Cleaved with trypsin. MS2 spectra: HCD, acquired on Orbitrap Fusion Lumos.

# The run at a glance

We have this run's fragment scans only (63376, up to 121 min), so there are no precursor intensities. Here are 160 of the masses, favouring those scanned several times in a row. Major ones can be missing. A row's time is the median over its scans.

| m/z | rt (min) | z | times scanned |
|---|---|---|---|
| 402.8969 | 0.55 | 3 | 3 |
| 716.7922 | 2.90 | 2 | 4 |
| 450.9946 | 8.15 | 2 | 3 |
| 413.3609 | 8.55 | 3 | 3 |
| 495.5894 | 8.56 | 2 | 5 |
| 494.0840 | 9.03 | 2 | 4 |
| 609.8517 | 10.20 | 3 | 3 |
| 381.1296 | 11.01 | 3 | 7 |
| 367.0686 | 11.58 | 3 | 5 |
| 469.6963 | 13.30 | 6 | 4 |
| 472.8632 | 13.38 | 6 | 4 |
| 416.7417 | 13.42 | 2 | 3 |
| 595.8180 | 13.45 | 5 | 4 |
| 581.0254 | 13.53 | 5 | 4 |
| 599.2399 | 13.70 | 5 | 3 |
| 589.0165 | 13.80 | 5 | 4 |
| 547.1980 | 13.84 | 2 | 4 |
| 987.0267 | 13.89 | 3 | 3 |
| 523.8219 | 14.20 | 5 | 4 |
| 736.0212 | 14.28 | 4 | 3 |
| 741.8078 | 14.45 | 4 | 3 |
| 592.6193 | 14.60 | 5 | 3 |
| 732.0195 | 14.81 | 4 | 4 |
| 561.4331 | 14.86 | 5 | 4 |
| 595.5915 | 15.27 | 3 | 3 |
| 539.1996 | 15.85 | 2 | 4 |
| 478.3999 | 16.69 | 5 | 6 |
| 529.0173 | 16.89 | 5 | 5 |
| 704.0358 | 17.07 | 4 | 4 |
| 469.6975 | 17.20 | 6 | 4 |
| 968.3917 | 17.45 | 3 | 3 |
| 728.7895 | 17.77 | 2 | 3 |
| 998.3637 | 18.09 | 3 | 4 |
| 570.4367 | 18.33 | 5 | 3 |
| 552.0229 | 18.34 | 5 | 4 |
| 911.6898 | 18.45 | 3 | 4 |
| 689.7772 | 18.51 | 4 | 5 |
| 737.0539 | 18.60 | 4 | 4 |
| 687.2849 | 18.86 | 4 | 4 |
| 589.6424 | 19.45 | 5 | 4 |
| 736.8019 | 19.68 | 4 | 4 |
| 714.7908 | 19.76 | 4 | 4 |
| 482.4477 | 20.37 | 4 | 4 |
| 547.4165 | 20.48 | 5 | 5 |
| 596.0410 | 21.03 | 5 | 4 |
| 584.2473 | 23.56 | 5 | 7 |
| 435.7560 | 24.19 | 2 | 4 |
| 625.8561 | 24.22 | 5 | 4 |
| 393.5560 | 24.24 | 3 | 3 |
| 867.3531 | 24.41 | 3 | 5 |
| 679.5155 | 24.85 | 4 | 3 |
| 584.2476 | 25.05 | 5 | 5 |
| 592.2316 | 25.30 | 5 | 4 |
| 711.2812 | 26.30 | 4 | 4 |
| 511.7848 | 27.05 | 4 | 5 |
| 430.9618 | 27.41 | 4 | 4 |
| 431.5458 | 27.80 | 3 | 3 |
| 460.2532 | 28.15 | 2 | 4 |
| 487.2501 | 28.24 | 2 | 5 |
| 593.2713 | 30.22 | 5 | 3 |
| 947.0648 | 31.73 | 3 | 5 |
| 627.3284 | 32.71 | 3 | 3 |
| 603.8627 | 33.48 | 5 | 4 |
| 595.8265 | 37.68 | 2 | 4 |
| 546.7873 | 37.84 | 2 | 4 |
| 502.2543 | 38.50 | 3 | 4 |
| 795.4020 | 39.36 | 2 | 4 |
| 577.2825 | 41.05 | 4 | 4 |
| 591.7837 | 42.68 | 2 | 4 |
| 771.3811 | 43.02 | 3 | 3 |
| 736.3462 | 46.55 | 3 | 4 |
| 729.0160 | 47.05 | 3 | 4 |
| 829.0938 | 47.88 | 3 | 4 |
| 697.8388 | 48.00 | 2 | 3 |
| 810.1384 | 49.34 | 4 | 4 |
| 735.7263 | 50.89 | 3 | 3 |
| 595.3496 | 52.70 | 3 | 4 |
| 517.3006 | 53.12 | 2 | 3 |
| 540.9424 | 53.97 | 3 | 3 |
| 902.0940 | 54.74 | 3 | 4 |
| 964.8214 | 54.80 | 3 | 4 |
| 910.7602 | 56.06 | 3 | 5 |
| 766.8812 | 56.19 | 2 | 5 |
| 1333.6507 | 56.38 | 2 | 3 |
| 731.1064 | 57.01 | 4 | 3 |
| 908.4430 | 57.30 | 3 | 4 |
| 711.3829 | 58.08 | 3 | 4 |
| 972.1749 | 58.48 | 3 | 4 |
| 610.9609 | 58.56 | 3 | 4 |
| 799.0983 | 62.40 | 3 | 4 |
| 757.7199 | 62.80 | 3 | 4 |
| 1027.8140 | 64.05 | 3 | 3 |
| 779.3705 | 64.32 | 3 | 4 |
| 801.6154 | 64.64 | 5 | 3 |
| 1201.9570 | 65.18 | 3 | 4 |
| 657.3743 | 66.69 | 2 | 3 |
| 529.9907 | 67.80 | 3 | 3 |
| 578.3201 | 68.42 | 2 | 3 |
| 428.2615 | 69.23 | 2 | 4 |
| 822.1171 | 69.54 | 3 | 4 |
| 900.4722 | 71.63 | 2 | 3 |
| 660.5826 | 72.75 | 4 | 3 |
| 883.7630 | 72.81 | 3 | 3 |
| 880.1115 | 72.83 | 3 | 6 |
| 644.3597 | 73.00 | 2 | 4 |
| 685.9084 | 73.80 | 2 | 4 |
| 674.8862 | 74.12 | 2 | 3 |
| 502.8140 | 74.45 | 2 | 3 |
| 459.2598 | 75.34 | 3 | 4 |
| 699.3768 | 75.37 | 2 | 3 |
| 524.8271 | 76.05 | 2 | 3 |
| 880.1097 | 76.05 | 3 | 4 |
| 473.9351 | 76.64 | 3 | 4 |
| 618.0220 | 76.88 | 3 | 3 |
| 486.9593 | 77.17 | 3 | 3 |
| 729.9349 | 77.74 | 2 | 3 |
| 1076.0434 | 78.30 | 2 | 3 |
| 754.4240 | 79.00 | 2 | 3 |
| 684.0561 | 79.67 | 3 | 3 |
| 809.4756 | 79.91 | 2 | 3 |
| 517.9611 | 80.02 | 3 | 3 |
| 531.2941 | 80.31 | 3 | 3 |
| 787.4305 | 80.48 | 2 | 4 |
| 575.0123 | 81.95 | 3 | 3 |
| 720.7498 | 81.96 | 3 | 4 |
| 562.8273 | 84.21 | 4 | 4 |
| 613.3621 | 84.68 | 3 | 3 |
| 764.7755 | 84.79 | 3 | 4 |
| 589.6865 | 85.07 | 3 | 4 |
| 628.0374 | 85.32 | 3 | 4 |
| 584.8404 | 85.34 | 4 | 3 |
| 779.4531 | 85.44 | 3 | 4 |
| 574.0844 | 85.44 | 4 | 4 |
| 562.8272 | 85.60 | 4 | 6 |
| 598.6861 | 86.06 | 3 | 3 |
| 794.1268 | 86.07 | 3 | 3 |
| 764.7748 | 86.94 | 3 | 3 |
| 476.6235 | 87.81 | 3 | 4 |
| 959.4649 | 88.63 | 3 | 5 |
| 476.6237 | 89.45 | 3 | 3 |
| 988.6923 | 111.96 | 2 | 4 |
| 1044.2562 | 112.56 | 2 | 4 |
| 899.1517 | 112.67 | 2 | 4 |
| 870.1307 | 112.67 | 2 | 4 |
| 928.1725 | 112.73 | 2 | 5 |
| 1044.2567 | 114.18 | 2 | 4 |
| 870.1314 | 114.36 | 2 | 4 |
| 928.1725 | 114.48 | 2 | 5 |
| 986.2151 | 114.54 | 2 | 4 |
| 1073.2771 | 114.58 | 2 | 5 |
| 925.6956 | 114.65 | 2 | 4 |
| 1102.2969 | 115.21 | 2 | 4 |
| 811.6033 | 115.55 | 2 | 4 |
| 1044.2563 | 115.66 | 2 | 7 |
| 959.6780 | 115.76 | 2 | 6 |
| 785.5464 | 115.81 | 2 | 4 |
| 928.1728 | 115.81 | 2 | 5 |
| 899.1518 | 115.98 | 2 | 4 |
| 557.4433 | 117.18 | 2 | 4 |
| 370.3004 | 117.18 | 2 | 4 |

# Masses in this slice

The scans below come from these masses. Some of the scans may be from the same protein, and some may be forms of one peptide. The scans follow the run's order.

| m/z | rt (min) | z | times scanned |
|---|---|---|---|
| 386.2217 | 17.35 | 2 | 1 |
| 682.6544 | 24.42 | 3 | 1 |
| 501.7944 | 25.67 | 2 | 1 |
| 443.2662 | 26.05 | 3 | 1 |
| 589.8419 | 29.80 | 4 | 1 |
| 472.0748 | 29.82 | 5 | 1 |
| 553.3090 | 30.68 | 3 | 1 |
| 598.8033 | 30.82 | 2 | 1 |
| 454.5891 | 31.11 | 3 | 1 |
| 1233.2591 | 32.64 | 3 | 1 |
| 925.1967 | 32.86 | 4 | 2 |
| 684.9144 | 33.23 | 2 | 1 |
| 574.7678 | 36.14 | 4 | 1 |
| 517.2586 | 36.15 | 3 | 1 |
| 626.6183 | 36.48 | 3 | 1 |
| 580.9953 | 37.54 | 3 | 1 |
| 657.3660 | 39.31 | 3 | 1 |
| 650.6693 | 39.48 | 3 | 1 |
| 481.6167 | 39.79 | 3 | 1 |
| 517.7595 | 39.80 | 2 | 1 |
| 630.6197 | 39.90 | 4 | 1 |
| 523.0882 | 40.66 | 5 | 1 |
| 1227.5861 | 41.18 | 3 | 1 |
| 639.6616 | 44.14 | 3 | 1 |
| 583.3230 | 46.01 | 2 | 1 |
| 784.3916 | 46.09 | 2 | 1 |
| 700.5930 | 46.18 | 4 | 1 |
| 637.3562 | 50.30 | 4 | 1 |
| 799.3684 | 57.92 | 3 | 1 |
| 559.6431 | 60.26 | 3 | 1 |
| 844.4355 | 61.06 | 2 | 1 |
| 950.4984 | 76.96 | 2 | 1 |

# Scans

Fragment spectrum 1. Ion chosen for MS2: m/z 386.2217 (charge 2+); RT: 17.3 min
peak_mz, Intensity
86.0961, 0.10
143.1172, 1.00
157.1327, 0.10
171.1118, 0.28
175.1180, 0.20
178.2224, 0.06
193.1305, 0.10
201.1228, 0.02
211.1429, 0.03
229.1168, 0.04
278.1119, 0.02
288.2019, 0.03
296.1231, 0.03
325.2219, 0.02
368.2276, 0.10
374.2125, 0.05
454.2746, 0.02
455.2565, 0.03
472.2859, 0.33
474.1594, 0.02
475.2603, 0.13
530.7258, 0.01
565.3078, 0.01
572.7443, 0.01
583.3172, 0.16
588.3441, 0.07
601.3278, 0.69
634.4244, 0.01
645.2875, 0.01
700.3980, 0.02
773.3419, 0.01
Assignment: AVESPLR (prob. 85%)
Fragment annotation: y1 (175.1180), y2 (288.2019), y4 (472.2859), y5 (601.3278), y6 (700.3980), b2 (171.1118), y3-NH3 (368.2276), y4-H2O (454.2746), y4-NH3 (455.2565), y5-H2O (583.3172), a2 (143.1172), internal VE-CO (201.1228), internal PL (211.1429), internal VE (229.1168), immonium L/I (86.0961)

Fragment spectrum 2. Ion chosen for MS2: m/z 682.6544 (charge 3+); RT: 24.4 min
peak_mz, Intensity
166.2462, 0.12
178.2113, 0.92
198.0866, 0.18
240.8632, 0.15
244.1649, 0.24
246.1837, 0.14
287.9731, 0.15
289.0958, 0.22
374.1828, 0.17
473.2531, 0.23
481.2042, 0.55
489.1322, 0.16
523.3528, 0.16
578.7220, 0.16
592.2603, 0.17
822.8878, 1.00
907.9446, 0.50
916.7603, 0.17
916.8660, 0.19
Assignment: AC(cam)GLPEGQGVRPGAYC(cam)EPK (prob. 60%)
Fragment annotation: y2 (244.1649), y15++ (822.8878), y17++ (907.9446), b3 (289.0958)

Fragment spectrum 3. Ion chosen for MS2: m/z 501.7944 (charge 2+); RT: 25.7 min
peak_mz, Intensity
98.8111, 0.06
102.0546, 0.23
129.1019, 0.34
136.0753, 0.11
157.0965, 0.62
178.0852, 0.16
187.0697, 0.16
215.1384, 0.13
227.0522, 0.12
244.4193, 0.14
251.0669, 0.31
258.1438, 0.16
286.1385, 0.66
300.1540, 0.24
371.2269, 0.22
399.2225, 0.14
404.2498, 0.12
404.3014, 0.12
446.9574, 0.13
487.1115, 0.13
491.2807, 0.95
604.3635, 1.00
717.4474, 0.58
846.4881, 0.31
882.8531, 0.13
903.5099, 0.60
Assignment: VGEIISGTVK (prob. 99%)
Fragment annotation: y4 (404.2498), y5 (491.2807), y6 (604.3635), y7 (717.4474), y8 (846.4881), y9 (903.5099), b2 (157.0965), b3 (286.1385), b4 (399.2225), a2 (129.1019), a3 (258.1438), a4 (371.2269), internal GE (187.0697), internal GEI (300.1540), immonium E (102.0546)

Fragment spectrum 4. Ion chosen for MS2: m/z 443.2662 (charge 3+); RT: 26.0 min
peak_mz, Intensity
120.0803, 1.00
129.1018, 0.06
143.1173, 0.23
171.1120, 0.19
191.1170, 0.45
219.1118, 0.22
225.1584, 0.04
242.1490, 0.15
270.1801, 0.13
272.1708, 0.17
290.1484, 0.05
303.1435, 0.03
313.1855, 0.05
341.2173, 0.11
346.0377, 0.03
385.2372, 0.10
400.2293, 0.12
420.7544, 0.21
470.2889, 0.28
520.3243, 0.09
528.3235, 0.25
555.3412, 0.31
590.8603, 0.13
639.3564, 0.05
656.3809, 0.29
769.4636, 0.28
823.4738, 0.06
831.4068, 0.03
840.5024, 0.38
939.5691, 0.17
Assignment: FAAVVALQKQPR (prob. 99%)
Fragment annotation: y2 (272.1708), y3 (400.2293), y4 (528.3235), y5 (656.3809), y6 (769.4636), y6++ (385.2372), y7 (840.5024), y7++ (420.7544), y8 (939.5691), y8++ (470.2889), y10++ (555.3412), y11++ (590.8603), b2 (219.1118), b3 (290.1484), y5-NH3 (639.3564), y7-NH3 (823.4738), a2 (191.1170), internal AV-CO (143.1173), internal AV (171.1120), internal LQ (242.1490), internal AVV (270.1801), internal ALQ (313.1855), internal AAVV (341.2173), immonium F (120.0803)

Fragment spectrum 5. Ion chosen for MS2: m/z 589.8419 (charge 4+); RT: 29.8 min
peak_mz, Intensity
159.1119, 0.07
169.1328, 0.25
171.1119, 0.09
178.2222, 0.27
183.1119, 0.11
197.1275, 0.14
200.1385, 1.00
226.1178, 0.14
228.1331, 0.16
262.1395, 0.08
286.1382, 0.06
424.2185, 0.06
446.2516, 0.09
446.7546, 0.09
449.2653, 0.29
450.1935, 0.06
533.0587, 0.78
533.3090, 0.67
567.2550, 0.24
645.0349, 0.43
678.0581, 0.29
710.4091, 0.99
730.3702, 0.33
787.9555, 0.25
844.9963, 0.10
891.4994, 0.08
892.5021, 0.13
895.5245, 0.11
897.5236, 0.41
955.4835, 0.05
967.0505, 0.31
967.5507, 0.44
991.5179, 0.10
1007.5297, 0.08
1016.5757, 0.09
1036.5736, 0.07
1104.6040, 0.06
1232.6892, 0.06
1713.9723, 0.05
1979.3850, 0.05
Assignment: NIPVGSTIHGIELKPGKGAQIAR (prob. 60%)
Fragment annotation: y9 (897.5236), y9++ (449.2653), y15++ (787.9555), y19++ (967.0505), y19+++ (645.0349), y20++ (1016.5757), y20+++ (678.0581), y21+++ (710.4091), y21++++ (533.0587), b2 (228.1331), b18-NH3++ (891.4994), a2 (200.1385), internal PV-CO (169.1328), internal GI (171.1119), internal PV (197.1275), y21++++ 13C (533.3090), y19++ 13C (967.5507)

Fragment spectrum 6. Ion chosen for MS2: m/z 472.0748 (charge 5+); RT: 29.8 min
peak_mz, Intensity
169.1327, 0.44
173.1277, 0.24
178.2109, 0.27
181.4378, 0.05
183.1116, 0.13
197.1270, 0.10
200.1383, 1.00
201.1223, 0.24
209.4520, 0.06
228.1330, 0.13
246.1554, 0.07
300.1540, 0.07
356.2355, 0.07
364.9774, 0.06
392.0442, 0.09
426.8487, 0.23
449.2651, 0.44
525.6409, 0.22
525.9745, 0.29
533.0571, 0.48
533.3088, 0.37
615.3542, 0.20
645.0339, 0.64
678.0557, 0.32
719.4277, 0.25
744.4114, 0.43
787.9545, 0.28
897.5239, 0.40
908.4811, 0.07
Assignment: NIPVGSTIHGIELKPGKGAQIAR (prob. 90%)
Fragment annotation: y2 (246.1554), y6 (615.3542), y9 (897.5239), y9++ (449.2651), y14++ (719.4277), y15++ (787.9545), y15+++ (525.6409), y19+++ (645.0339), y20+++ (678.0557), b2 (228.1330), a2 (200.1383), internal PV-CO (169.1327), internal PV (197.1270), internal GIE (300.1540), y15+++ 13C (525.9745)

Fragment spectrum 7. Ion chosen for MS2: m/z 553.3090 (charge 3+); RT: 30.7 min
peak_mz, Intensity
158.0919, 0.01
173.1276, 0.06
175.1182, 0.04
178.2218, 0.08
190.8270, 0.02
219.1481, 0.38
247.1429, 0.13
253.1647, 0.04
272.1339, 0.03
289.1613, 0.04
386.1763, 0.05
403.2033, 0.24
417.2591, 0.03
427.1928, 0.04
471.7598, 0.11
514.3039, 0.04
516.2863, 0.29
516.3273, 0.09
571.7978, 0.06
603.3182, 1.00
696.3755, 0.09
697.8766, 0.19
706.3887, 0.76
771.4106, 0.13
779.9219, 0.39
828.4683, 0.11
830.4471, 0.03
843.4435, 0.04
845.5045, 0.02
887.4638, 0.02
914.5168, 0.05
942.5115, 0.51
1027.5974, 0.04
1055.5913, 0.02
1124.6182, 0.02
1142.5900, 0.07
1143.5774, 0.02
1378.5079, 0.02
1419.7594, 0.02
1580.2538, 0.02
Assignment: VFLRPGTGNISINNR (prob. 99%)
Fragment annotation: y1 (175.1182), y2 (289.1613), y3 (403.2033), y4 (516.2863), y5 (603.3182), y7 (830.4471), y8 (887.4638), y11 (1142.5900), y11++ (571.7978), y13++ (706.3887), y14++ (779.9219), b2 (247.1429), b4 (516.3273), b8 (828.4683), b9 (942.5115), b9++ (471.7598), b10 (1055.5913), y1-NH3 (158.0919), y2-NH3 (272.1339), y3-NH3 (386.1763), y13-NH3++ (697.8766), y14-NH3++ (771.4106), b11-H2O (1124.6182), a2 (219.1481), a9 (914.5168), a10 (1027.5974), internal FLR (417.2591), internal PGTGN (427.1928)

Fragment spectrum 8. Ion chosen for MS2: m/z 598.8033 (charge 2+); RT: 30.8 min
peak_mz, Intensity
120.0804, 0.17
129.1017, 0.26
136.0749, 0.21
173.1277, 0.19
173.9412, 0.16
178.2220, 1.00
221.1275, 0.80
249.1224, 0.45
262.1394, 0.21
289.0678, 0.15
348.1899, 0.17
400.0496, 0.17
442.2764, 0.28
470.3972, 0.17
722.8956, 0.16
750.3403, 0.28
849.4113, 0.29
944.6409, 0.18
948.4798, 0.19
Assignment: TFVVTDNC(cam)IK (prob. 90%)
Fragment annotation: y6 (750.3403), y7 (849.4113), y8 (948.4798), b2 (249.1224), b3 (348.1899), y1-H2O (129.1017), a2 (221.1275), immonium F (120.0804)

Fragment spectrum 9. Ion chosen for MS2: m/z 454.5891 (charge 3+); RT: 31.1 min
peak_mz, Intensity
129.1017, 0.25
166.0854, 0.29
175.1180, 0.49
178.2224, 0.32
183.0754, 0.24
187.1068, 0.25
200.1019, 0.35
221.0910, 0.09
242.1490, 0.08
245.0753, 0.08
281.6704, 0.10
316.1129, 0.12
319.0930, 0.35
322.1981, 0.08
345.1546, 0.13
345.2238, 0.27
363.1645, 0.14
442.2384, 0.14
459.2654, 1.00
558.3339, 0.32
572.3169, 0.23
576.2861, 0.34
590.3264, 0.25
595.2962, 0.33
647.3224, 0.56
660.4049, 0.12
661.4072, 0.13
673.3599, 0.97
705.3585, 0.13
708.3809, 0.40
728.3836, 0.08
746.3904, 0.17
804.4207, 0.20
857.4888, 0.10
Assignment: VKGGFTVDVNGIR (prob. 99%)
Fragment annotation: y1 (175.1180), y3 (345.2238), y4 (459.2654), y5 (558.3339), y6 (673.3599), b6 (590.3264), b8 (804.4207), y4-NH3 (442.2384), b6-H2O (572.3169), internal GGFT (363.1645)

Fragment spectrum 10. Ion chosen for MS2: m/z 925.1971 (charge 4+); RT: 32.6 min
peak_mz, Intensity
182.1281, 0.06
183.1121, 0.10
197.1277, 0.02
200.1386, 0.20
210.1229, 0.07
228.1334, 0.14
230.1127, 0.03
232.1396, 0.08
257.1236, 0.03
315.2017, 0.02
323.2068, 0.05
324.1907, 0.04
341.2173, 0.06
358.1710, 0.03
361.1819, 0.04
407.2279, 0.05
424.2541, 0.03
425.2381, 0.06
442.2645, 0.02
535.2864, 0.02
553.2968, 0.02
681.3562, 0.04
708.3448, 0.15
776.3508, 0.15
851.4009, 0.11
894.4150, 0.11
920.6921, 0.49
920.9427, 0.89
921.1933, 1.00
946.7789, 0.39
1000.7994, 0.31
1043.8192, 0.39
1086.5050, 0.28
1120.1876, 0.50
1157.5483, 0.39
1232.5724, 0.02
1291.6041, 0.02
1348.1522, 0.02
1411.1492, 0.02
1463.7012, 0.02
Assignment: QVLTQQYGVESSRVDSVGYGETRPVADNATEEGR (prob. 90%)
Fragment annotation: y2 (232.1396), y3 (361.1819), y7 (776.3508), y13++ (708.3448), y24+++ (851.4009), y25+++ (894.4150), y28+++ (1000.7994), y32+++ (1157.5483), b2 (228.1334), b3 (341.2173), b4 (442.2645), b2-H2O (210.1229), b3-H2O (323.2068), b3-NH3 (324.1907), b4-H2O (424.2541), b4-NH3 (425.2381), b5-NH3 (553.2968), b6-NH3 (681.3562), a2 (200.1386), precursor-H2O++++ (920.6921), precursor-NH3++++ (920.9427), internal PV (197.1277), internal TQ (230.1127), internal QQ (257.1236), internal TQQ (358.1710), precursor-NH3++++ 13C (921.1933)

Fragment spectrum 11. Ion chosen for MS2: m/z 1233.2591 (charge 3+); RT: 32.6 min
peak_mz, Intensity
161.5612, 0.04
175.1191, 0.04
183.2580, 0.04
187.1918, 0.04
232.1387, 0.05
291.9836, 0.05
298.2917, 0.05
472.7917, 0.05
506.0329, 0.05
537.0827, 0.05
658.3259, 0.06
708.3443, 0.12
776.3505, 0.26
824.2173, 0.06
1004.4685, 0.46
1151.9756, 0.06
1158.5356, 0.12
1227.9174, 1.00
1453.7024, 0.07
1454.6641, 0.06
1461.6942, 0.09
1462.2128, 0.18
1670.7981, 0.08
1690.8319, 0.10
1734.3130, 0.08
The same neutral mass as scan 10, at another charge and at about the same time. Shared peaks include that scan's y2, y7 and y13++.
Assignment: QVLTQQYGVESSRVDSVGYGETRPVADNATEEGR (prob. 60%)
Fragment annotation: y1 (175.1191), y2 (232.1387), y7 (776.3505), y11 (1158.5356), y13++ (708.3443), y19++ (1004.4685), b15 (1690.8319)

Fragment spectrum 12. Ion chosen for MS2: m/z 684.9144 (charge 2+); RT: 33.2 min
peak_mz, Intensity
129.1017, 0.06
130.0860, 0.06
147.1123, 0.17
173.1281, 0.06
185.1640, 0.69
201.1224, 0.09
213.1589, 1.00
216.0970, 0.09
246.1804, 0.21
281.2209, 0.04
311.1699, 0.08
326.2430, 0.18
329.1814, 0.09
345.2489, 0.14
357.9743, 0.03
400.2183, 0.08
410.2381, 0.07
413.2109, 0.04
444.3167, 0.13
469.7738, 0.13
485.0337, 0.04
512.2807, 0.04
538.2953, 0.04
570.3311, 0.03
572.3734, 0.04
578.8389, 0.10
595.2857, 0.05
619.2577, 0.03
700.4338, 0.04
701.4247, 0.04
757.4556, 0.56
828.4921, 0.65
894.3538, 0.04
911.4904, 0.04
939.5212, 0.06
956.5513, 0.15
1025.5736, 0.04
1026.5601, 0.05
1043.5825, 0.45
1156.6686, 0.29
Assignment: LVLSQAGQQVVVK (prob. 99%)
Fragment annotation: y1 (147.1123), y2 (246.1804), y3 (345.2489), y4 (444.3167), y5 (572.3734), y6 (700.4338), y7 (757.4556), y8 (828.4921), y9 (956.5513), y10 (1043.5825), y11 (1156.6686), y11++ (578.8389), b2 (213.1589), b3 (326.2430), y1-H2O (129.1017), y1-NH3 (130.0860), y9-NH3 (939.5212), y10-H2O (1025.5736), y10-NH3 (1026.5601), a2 (185.1640), internal LS-CO (173.1281), internal LS (201.1224), internal SQ (216.0970), internal LSQ-H2O (311.1699), internal LSQ (329.1814), internal LSQA (400.2183), internal GQQV (413.2109)

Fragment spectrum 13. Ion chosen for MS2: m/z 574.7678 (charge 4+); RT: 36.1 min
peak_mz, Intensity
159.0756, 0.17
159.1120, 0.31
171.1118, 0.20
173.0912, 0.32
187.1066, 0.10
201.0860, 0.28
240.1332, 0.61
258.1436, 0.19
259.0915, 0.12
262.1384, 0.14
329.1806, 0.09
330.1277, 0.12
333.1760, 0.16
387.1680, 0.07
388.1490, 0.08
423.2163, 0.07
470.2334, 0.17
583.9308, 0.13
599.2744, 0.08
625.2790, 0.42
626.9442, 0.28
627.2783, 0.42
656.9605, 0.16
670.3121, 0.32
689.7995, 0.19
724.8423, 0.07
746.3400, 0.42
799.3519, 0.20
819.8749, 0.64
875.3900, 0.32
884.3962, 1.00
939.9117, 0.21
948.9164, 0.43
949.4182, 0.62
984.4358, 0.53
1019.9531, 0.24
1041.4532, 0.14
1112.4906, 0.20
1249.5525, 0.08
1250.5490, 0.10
Assignment: ASVAAEEFLEHANQEAEHADK (prob. 99%)
Fragment annotation: y2 (262.1384), y3 (333.1760), y4 (470.2334), y5 (599.2744), y6 (670.3121), y7 (799.3519), y9 (1041.4532), y10 (1112.4906), y11 (1249.5525), y11++ (625.2790), y12++ (689.7995), y13++ (746.3400), y14++ (819.8749), y15++ (884.3962), y16++ (948.9164), y17++ (984.4358), y18++ (1019.9531), b2 (159.0756), b3 (258.1436), b4 (329.1806), y15-H2O++ (875.3900), y16-H2O++ (939.9117), b3-H2O (240.1332), internal SV-CO (159.1120), internal VA (171.1118), internal AE-CO (173.0912), internal SV (187.1066), internal AE (201.0860), internal EE (259.0915), internal AEE (330.1277), y16++ 13C (949.4182), y11 13C (1250.5490)

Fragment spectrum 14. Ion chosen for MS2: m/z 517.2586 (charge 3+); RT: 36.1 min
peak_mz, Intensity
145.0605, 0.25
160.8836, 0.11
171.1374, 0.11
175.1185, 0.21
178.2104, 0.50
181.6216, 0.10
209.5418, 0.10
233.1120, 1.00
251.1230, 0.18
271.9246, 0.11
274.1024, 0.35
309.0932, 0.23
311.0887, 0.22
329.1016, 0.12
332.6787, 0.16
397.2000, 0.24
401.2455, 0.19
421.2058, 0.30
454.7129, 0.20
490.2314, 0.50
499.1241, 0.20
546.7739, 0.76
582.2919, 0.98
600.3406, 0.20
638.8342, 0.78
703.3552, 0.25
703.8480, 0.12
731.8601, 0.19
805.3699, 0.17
Assignment: SGELAIADEFGRER (prob. 99%)
Fragment annotation: y1 (175.1185), y5++ (332.6787), y6++ (397.2000), y7++ (454.7129), y8++ (490.2314), y9++ (546.7739), y10++ (582.2919), y11++ (638.8342), y12++ (703.3552), y13++ (731.8601), b2 (145.0605), b3 (274.1024)

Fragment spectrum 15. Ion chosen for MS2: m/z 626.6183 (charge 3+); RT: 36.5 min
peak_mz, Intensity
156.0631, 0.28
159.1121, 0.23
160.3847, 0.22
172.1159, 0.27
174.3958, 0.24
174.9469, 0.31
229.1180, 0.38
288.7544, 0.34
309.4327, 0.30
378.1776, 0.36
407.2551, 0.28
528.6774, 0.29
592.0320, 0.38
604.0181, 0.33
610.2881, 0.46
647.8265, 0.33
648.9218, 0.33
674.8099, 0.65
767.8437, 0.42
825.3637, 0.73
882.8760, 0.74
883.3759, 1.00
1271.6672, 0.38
Assignment: LDDWELRDDVQN(deam)AC(cam)K (prob. 80%) or LDDWELRDDVQ(deam)NAC(cam)K (prob. 10%)
Fragment annotation for the first candidate: y3 (378.1776), y10++ (610.2881), y11++ (674.8099), y12++ (767.8437), y13++ (825.3637), y14++ (882.8760), b2 (229.1180), y14++ 13C (883.3759)

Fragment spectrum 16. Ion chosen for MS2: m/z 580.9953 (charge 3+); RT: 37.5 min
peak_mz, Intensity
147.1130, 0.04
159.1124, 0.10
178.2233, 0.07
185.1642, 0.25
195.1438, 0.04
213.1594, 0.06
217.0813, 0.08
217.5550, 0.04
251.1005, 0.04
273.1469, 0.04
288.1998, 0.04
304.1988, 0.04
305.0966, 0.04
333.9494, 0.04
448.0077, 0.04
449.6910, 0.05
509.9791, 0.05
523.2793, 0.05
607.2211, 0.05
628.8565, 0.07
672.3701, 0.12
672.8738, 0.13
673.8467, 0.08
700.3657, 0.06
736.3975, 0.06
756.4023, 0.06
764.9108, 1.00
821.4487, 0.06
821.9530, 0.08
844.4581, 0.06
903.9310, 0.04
Assignment: VIGQSEAVTAVANAVRR (prob. 90%)
Fragment annotation: y12++ (628.8565), y13++ (672.3701), y14++ (736.3975), y15++ (764.9108), y16++ (821.4487), b2 (213.1594), y15-NH3++ (756.4023), a2 (185.1642), internal SE (217.0813), y13++ 13C (672.8738), y16++ 13C (821.9530)

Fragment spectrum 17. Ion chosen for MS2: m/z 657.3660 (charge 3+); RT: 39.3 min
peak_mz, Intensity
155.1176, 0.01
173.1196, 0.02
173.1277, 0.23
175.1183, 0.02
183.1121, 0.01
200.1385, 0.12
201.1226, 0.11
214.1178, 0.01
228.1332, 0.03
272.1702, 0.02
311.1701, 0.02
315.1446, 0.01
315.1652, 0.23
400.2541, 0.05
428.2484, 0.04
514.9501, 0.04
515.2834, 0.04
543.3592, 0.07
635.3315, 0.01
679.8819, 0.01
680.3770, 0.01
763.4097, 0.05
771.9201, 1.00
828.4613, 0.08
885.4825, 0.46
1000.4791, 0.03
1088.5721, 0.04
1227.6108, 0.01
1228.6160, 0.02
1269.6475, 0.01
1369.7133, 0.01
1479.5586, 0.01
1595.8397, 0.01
Assignment: TVNIPSYQVRPGDVVAVR (prob. 90%)
Fragment annotation: y1 (175.1183), y5 (543.3592), y12++ (679.8819), y14++ (771.9201), y15++ (828.4613), y16++ (885.4825), b2 (201.1226), b3 (315.1652), b4 (428.2484), y14-NH3++ (763.4097), b2-H2O (183.1121), a2 (173.1277), a4 (400.2541), internal NI-CO (200.1385), internal VN (214.1178), internal NI (228.1332)

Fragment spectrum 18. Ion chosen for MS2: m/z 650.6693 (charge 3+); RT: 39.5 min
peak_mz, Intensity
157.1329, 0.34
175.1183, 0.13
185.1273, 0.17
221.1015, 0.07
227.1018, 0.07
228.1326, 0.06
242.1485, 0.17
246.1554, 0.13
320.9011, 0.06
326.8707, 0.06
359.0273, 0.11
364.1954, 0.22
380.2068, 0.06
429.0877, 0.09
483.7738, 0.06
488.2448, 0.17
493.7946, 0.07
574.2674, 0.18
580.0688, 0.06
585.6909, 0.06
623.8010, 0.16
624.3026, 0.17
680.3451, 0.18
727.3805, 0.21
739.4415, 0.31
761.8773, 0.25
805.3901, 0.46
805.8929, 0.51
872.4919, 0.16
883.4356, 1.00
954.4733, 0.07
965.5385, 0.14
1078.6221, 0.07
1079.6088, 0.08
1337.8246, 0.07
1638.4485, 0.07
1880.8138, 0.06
Assignment: AVGVTYLVGDSEERVEAR (prob. 99%)
Fragment annotation: y1 (175.1183), y2 (246.1554), y6++ (380.2068), y8++ (488.2448), y10++ (574.2674), y11++ (623.8010), y12++ (680.3451), y13++ (761.8773), b3 (228.1326), y11++ 13C (624.3026)

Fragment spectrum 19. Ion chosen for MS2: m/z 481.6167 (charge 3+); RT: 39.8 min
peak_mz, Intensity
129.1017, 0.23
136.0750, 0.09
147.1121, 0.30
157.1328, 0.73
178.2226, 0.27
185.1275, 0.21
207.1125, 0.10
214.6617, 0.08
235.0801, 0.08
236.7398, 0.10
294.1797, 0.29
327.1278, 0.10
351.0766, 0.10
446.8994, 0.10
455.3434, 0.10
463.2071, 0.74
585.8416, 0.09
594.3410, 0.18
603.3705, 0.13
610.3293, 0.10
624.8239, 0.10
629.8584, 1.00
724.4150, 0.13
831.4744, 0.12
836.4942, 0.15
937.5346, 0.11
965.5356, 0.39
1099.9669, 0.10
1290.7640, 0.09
Assignment: ALAADRPVLIEFK (prob. 90%)
Fragment annotation: y1 (147.1121), y2 (294.1797), y10++ (594.3410), y11++ (629.8584), b2 (185.1275), y1-H2O (129.1017), a2 (157.1328)

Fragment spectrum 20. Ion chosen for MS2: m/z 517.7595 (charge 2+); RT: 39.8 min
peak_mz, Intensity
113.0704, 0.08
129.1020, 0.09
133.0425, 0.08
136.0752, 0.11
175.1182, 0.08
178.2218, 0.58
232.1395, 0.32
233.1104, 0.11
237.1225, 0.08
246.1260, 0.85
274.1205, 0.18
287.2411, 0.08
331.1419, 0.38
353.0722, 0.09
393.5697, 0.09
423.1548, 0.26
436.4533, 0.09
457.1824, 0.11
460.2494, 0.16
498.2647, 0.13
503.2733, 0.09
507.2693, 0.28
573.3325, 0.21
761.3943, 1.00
Assignment: C(cam)LGMLIDGR (prob. 99%)
Fragment annotation: y1 (175.1182), y2 (232.1395), y4 (460.2494), y5 (573.3325), y7 (761.3943), b2 (274.1205), b3 (331.1419), a1 (133.0425), a2 (246.1260)

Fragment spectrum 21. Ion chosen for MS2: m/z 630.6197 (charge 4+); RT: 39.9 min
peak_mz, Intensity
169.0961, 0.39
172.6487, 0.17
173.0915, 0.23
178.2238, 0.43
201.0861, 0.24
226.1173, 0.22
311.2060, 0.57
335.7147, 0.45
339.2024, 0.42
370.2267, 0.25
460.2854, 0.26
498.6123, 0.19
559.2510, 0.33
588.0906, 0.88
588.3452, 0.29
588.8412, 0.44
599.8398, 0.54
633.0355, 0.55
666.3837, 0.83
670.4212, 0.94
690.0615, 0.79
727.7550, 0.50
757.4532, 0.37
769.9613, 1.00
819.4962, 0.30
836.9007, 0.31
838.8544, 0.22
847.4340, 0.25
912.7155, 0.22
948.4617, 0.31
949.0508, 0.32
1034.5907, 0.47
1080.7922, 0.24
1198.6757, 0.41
Assignment: LGPALATGNSVVLKPSEKSPLTAIR (prob. 90%)
Fragment annotation: y4 (460.2854), y6 (670.4212), y6++ (335.7147), y7 (757.4532), y11 (1198.6757), y11++ (599.8398), y14++ (769.9613), y15++ (819.4962), y19+++ (666.3837), y20++ (1034.5907), y20+++ (690.0615), y21+++ (727.7550), y23++++ (588.0906), b4 (339.2024), y7-H2O++ (370.2267), a4 (311.2060), internal PA (169.0961), internal AT (173.0915), internal GPA (226.1173), y23++++ 13C (588.3452)

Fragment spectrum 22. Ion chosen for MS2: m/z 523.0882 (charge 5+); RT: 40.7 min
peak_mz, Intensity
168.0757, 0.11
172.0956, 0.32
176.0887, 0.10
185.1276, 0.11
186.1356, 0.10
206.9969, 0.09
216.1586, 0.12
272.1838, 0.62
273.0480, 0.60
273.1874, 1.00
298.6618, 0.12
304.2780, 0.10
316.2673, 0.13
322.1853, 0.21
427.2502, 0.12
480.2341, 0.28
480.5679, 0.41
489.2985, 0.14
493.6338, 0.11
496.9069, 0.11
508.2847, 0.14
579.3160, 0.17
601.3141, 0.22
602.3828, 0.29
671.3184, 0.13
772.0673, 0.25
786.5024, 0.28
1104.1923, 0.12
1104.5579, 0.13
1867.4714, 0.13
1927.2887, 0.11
Assignment: IALNEELEKIEKPAGISNPKDFR (prob. 60%)
Fragment annotation: y2 (322.1853), y10 (1104.5579), y11++ (601.3141), y20+++ (772.0673), b2 (185.1276)

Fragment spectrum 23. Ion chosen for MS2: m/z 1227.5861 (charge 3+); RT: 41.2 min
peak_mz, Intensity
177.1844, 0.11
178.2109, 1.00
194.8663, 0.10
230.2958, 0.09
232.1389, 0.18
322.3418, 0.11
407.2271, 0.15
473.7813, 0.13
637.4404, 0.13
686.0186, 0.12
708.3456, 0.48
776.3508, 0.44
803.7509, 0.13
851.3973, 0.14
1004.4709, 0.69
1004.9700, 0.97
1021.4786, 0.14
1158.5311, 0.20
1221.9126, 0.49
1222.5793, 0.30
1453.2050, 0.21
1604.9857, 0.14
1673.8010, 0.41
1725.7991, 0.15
Compared with scan 10, the neutral mass is about 17.02 Da lighter. Recurring here: scan 10's y2, y7 and y13++.
Assignment: (pyro)-QVLTQQYGVESSRVDSVGYGETRPVADNATEEGR (prob. 60%)
Fragment annotation: y2 (232.1389), y7 (776.3508), y11 (1158.5311), y13++ (708.3456), y19++ (1004.4709), b15 (1673.8010), b27++ (1453.2050), b4-H2O (407.2271), precursor-NH3+++ (1221.9126), y19++ 13C (1004.9700)

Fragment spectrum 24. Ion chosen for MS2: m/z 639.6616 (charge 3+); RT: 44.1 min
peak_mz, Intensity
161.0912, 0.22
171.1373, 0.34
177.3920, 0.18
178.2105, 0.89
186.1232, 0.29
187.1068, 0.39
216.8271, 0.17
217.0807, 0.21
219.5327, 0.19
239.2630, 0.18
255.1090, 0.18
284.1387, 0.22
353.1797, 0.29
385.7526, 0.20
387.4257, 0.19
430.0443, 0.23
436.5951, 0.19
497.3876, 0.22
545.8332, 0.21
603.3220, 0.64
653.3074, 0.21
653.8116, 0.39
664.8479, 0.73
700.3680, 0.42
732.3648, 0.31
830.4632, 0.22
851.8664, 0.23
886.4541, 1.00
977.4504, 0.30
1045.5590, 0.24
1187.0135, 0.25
Assignment: TSSEIAPWTLVEANDKR (prob. 90%)
Fragment annotation: y5 (603.3220), y6 (732.3648), y9 (1045.5590), y11++ (664.8479), y12++ (700.3680), a2 (161.0912)

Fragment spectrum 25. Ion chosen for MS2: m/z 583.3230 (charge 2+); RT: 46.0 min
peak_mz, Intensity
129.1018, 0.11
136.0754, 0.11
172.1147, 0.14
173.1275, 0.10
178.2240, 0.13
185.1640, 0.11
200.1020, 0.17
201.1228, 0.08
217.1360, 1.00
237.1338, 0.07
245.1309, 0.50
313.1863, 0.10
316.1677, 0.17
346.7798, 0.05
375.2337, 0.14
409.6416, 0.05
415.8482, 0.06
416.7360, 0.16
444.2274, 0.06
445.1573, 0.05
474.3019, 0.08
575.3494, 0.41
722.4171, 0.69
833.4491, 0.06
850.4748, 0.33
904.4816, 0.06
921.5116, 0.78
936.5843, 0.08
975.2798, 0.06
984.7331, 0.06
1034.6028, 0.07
Assignment: MLAQFTVLSR (prob. 99%)
Fragment annotation: y3 (375.2337), y4 (474.3019), y5 (575.3494), y6 (722.4171), y7 (850.4748), y8 (921.5116), y9 (1034.6028), b2 (245.1309), b3 (316.1677), b4 (444.2274), y7-NH3 (833.4491), y7-H2O++ (416.7360), a2 (217.1360), internal TV-CO (173.1275), internal AQ (200.1020), internal TV (201.1228), internal LAQ (313.1863)

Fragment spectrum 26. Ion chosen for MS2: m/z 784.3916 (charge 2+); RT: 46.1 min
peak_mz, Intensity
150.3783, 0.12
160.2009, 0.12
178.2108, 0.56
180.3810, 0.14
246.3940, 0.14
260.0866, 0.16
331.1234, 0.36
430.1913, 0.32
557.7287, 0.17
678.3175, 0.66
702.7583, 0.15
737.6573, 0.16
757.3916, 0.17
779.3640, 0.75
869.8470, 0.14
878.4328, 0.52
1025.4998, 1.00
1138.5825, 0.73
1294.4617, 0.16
Assignment: (cam)-SDAVLFVTPEYNR (prob. 65%)
Fragment annotation: y5 (678.3175), y6 (779.3640), y7 (878.4328), y8 (1025.4998), y9 (1138.5825), b2 (260.0866), b3 (331.1234), b4 (430.1913)

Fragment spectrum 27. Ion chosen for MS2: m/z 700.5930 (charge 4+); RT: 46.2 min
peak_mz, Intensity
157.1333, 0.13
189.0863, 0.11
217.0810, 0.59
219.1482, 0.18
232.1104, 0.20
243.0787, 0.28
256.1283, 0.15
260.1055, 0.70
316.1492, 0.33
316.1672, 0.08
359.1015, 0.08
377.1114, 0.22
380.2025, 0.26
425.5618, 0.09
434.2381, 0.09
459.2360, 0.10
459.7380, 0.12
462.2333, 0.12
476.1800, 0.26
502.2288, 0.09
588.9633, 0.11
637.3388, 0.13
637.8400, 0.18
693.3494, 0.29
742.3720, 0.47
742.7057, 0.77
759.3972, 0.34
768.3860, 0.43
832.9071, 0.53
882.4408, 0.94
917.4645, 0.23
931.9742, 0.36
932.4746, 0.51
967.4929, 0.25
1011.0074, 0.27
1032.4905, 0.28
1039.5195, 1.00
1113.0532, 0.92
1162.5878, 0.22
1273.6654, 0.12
Assignment: VC(cam)SEVFGSAIVEFDKIDSAP(ox)EEKAR (prob. 30%)
Fragment annotation: y16++ (931.9742), y17++ (967.4929), y18++ (1011.0074), y19++ (1039.5195), y19+++ (693.3494), y20++ (1113.0532), y20+++ (742.3720), y21++ (1162.5878), b2 (260.1055), b4 (476.1800), b16-H2O++ (882.4408), a2 (232.1104), internal SE-CO (189.0863), internal SE (217.0810), internal SEV (316.1492), internal C(cam)SE-H2O (359.1015), internal C(cam)SE (377.1114), y20+++ 13C (742.7057), y16++ 13C (932.4746)

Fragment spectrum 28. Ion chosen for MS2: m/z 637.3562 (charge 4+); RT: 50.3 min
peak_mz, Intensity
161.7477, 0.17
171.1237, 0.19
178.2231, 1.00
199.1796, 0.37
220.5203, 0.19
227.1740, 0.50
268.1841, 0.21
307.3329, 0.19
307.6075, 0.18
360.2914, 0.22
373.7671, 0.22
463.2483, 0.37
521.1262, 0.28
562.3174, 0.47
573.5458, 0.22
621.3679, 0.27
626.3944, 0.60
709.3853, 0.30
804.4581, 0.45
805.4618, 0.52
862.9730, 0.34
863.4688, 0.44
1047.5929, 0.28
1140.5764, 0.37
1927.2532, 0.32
Assignment: ILTDKIGEKVQLVGDDLFVTNTK (prob. 90%)
Fragment annotation: y4 (463.2483), y5 (562.3174), y6 (709.3853), b2 (227.1740), b15++ (805.4618), b16++ (862.9730), y7-H2O (804.4581), a2 (199.1796), b16++ 13C (863.4688)

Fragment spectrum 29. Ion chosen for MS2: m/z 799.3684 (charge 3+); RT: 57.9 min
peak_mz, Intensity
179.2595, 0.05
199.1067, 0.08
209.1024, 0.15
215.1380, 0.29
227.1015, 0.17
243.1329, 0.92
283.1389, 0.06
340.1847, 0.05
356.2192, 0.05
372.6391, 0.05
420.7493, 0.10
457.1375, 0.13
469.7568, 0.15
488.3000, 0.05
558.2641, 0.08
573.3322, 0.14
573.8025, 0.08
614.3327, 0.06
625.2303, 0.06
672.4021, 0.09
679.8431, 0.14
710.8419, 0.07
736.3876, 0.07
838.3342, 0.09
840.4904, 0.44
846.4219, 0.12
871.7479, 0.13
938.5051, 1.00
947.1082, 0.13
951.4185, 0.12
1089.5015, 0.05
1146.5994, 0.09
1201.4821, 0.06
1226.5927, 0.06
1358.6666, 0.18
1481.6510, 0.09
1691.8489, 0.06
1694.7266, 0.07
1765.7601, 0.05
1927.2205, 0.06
Assignment: C(pyrocam)PDTPANVTVDADGC(cam)PAVAEVVR (prob. 35%)
Fragment annotation: y5 (573.3322), y6 (672.4021), y8 (840.4904), y8++ (420.7493), b4 (457.1375), b6 (625.2303), b8 (838.3342)

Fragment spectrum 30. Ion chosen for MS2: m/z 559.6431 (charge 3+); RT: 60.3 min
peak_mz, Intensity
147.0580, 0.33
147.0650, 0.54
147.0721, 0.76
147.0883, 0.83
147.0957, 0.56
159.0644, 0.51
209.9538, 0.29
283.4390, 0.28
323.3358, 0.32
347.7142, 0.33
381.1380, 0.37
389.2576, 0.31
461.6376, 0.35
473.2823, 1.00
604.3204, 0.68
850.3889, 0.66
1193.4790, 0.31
Assignment: GC(cam)VVTVPYKQALANR at M+1 (prob. 25%)
Fragment annotation: y4 (473.2823)

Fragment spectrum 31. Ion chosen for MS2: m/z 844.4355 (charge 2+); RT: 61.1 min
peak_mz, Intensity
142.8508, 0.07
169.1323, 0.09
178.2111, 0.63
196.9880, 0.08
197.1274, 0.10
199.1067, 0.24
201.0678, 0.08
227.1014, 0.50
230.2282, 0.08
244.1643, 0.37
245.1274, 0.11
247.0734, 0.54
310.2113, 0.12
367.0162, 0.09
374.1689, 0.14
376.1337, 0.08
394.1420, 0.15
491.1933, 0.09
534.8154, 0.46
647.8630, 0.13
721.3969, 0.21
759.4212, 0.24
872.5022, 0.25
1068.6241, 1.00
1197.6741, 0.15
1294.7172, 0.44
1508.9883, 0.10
Assignment: MDFPEPVISLSVEPK (prob. 99%)
Fragment annotation: y2 (244.1643), y7 (759.4212), y8 (872.5022), y10 (1068.6241), y10++ (534.8154), y11 (1197.6741), y12 (1294.7172), y12++ (647.8630), y13++ (721.3969), b2 (247.0734), b3 (394.1420), b4 (491.1933), b3-H2O (376.1337), internal PV-CO (169.1323), internal PV (197.1274), internal PE-CO (199.1067), internal PE (227.1014), internal FP (245.1274), internal PVI (310.2113), internal FPE (374.1689)

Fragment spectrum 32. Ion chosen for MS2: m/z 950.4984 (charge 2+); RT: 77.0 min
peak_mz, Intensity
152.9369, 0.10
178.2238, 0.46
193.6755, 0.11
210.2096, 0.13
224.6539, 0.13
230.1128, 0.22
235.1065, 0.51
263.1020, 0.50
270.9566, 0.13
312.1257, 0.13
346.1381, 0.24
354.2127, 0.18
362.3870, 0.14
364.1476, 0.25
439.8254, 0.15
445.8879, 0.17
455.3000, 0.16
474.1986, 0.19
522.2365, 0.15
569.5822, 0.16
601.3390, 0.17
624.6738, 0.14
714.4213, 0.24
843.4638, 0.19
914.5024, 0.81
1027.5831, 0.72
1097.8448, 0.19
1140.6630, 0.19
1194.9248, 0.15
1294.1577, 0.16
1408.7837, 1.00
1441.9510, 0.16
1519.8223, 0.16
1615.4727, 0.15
Assignment: DFTQPGNIIAEIAQLNR (prob. 99%)
Fragment annotation: y5 (601.3390), y6 (714.4213), y7 (843.4638), y8 (914.5024), y9 (1027.5831), y10 (1140.6630), y13 (1408.7837), b2 (263.1020), b3 (364.1476), y14-NH3 (1519.8223), b3-H2O (346.1381), b4-H2O (474.1986), a2 (235.1065), internal TQ (230.1128)

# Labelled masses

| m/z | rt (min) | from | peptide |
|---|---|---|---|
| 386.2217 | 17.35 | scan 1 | AVESPLR |
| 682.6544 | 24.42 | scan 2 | AC(cam)GLPEGQGVRPGAYC(cam)EPK (uncertain) |
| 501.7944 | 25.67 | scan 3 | VGEIISGTVK |
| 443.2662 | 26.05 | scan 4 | FAAVVALQKQPR |
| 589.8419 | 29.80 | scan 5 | NIPVGSTIHGIELKPGKGAQIAR (uncertain) |
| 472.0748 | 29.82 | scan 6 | NIPVGSTIHGIELKPGKGAQIAR |
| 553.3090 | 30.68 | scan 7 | VFLRPGTGNISINNR |
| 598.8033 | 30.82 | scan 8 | TFVVTDNC(cam)IK |
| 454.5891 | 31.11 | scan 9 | VKGGFTVDVNGIR |
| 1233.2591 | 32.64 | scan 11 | QVLTQQYGVESSRVDSVGYGETRPVADNATEEGR (uncertain) |
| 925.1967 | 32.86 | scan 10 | QVLTQQYGVESSRVDSVGYGETRPVADNATEEGR |
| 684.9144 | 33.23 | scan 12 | LVLSQAGQQVVVK |
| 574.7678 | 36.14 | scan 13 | ASVAAEEFLEHANQEAEHADK |
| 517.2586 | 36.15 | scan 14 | SGELAIADEFGRER |
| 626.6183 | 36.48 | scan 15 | LDDWELRDDVQN(deam)AC(cam)K (site uncertain) |
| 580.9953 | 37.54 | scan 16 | VIGQSEAVTAVANAVRR |
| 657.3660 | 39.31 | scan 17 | TVNIPSYQVRPGDVVAVR |
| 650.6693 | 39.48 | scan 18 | AVGVTYLVGDSEERVEAR |
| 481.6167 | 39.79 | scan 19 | ALAADRPVLIEFK |
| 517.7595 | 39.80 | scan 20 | C(cam)LGMLIDGR |
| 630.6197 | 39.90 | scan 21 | LGPALATGNSVVLKPSEKSPLTAIR |
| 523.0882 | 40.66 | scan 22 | IALNEELEKIEKPAGISNPKDFR (uncertain) |
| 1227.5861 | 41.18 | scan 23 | (pyro)-QVLTQQYGVESSRVDSVGYGETRPVADNATEEGR (uncertain) |
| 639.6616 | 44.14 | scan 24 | TSSEIAPWTLVEANDKR |
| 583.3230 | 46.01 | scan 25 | MLAQFTVLSR |
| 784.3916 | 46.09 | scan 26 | (cam)-SDAVLFVTPEYNR (uncertain) |
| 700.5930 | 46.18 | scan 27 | VC(cam)SEVFGSAIVEFDKIDSAP(ox)EEKAR (only a guess) |
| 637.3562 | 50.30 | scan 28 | ILTDKIGEKVQLVGDDLFVTNTK |
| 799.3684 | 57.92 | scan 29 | C(pyrocam)PDTPANVTVDADGC(cam)PAVAEVVR (only a guess) |
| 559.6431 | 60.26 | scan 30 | GC(cam)VVTVPYKQALANR at M+1 (only a guess) |
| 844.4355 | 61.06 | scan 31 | MDFPEPVISLSVEPK |
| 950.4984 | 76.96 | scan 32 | DFTQPGNIIAEIAQLNR |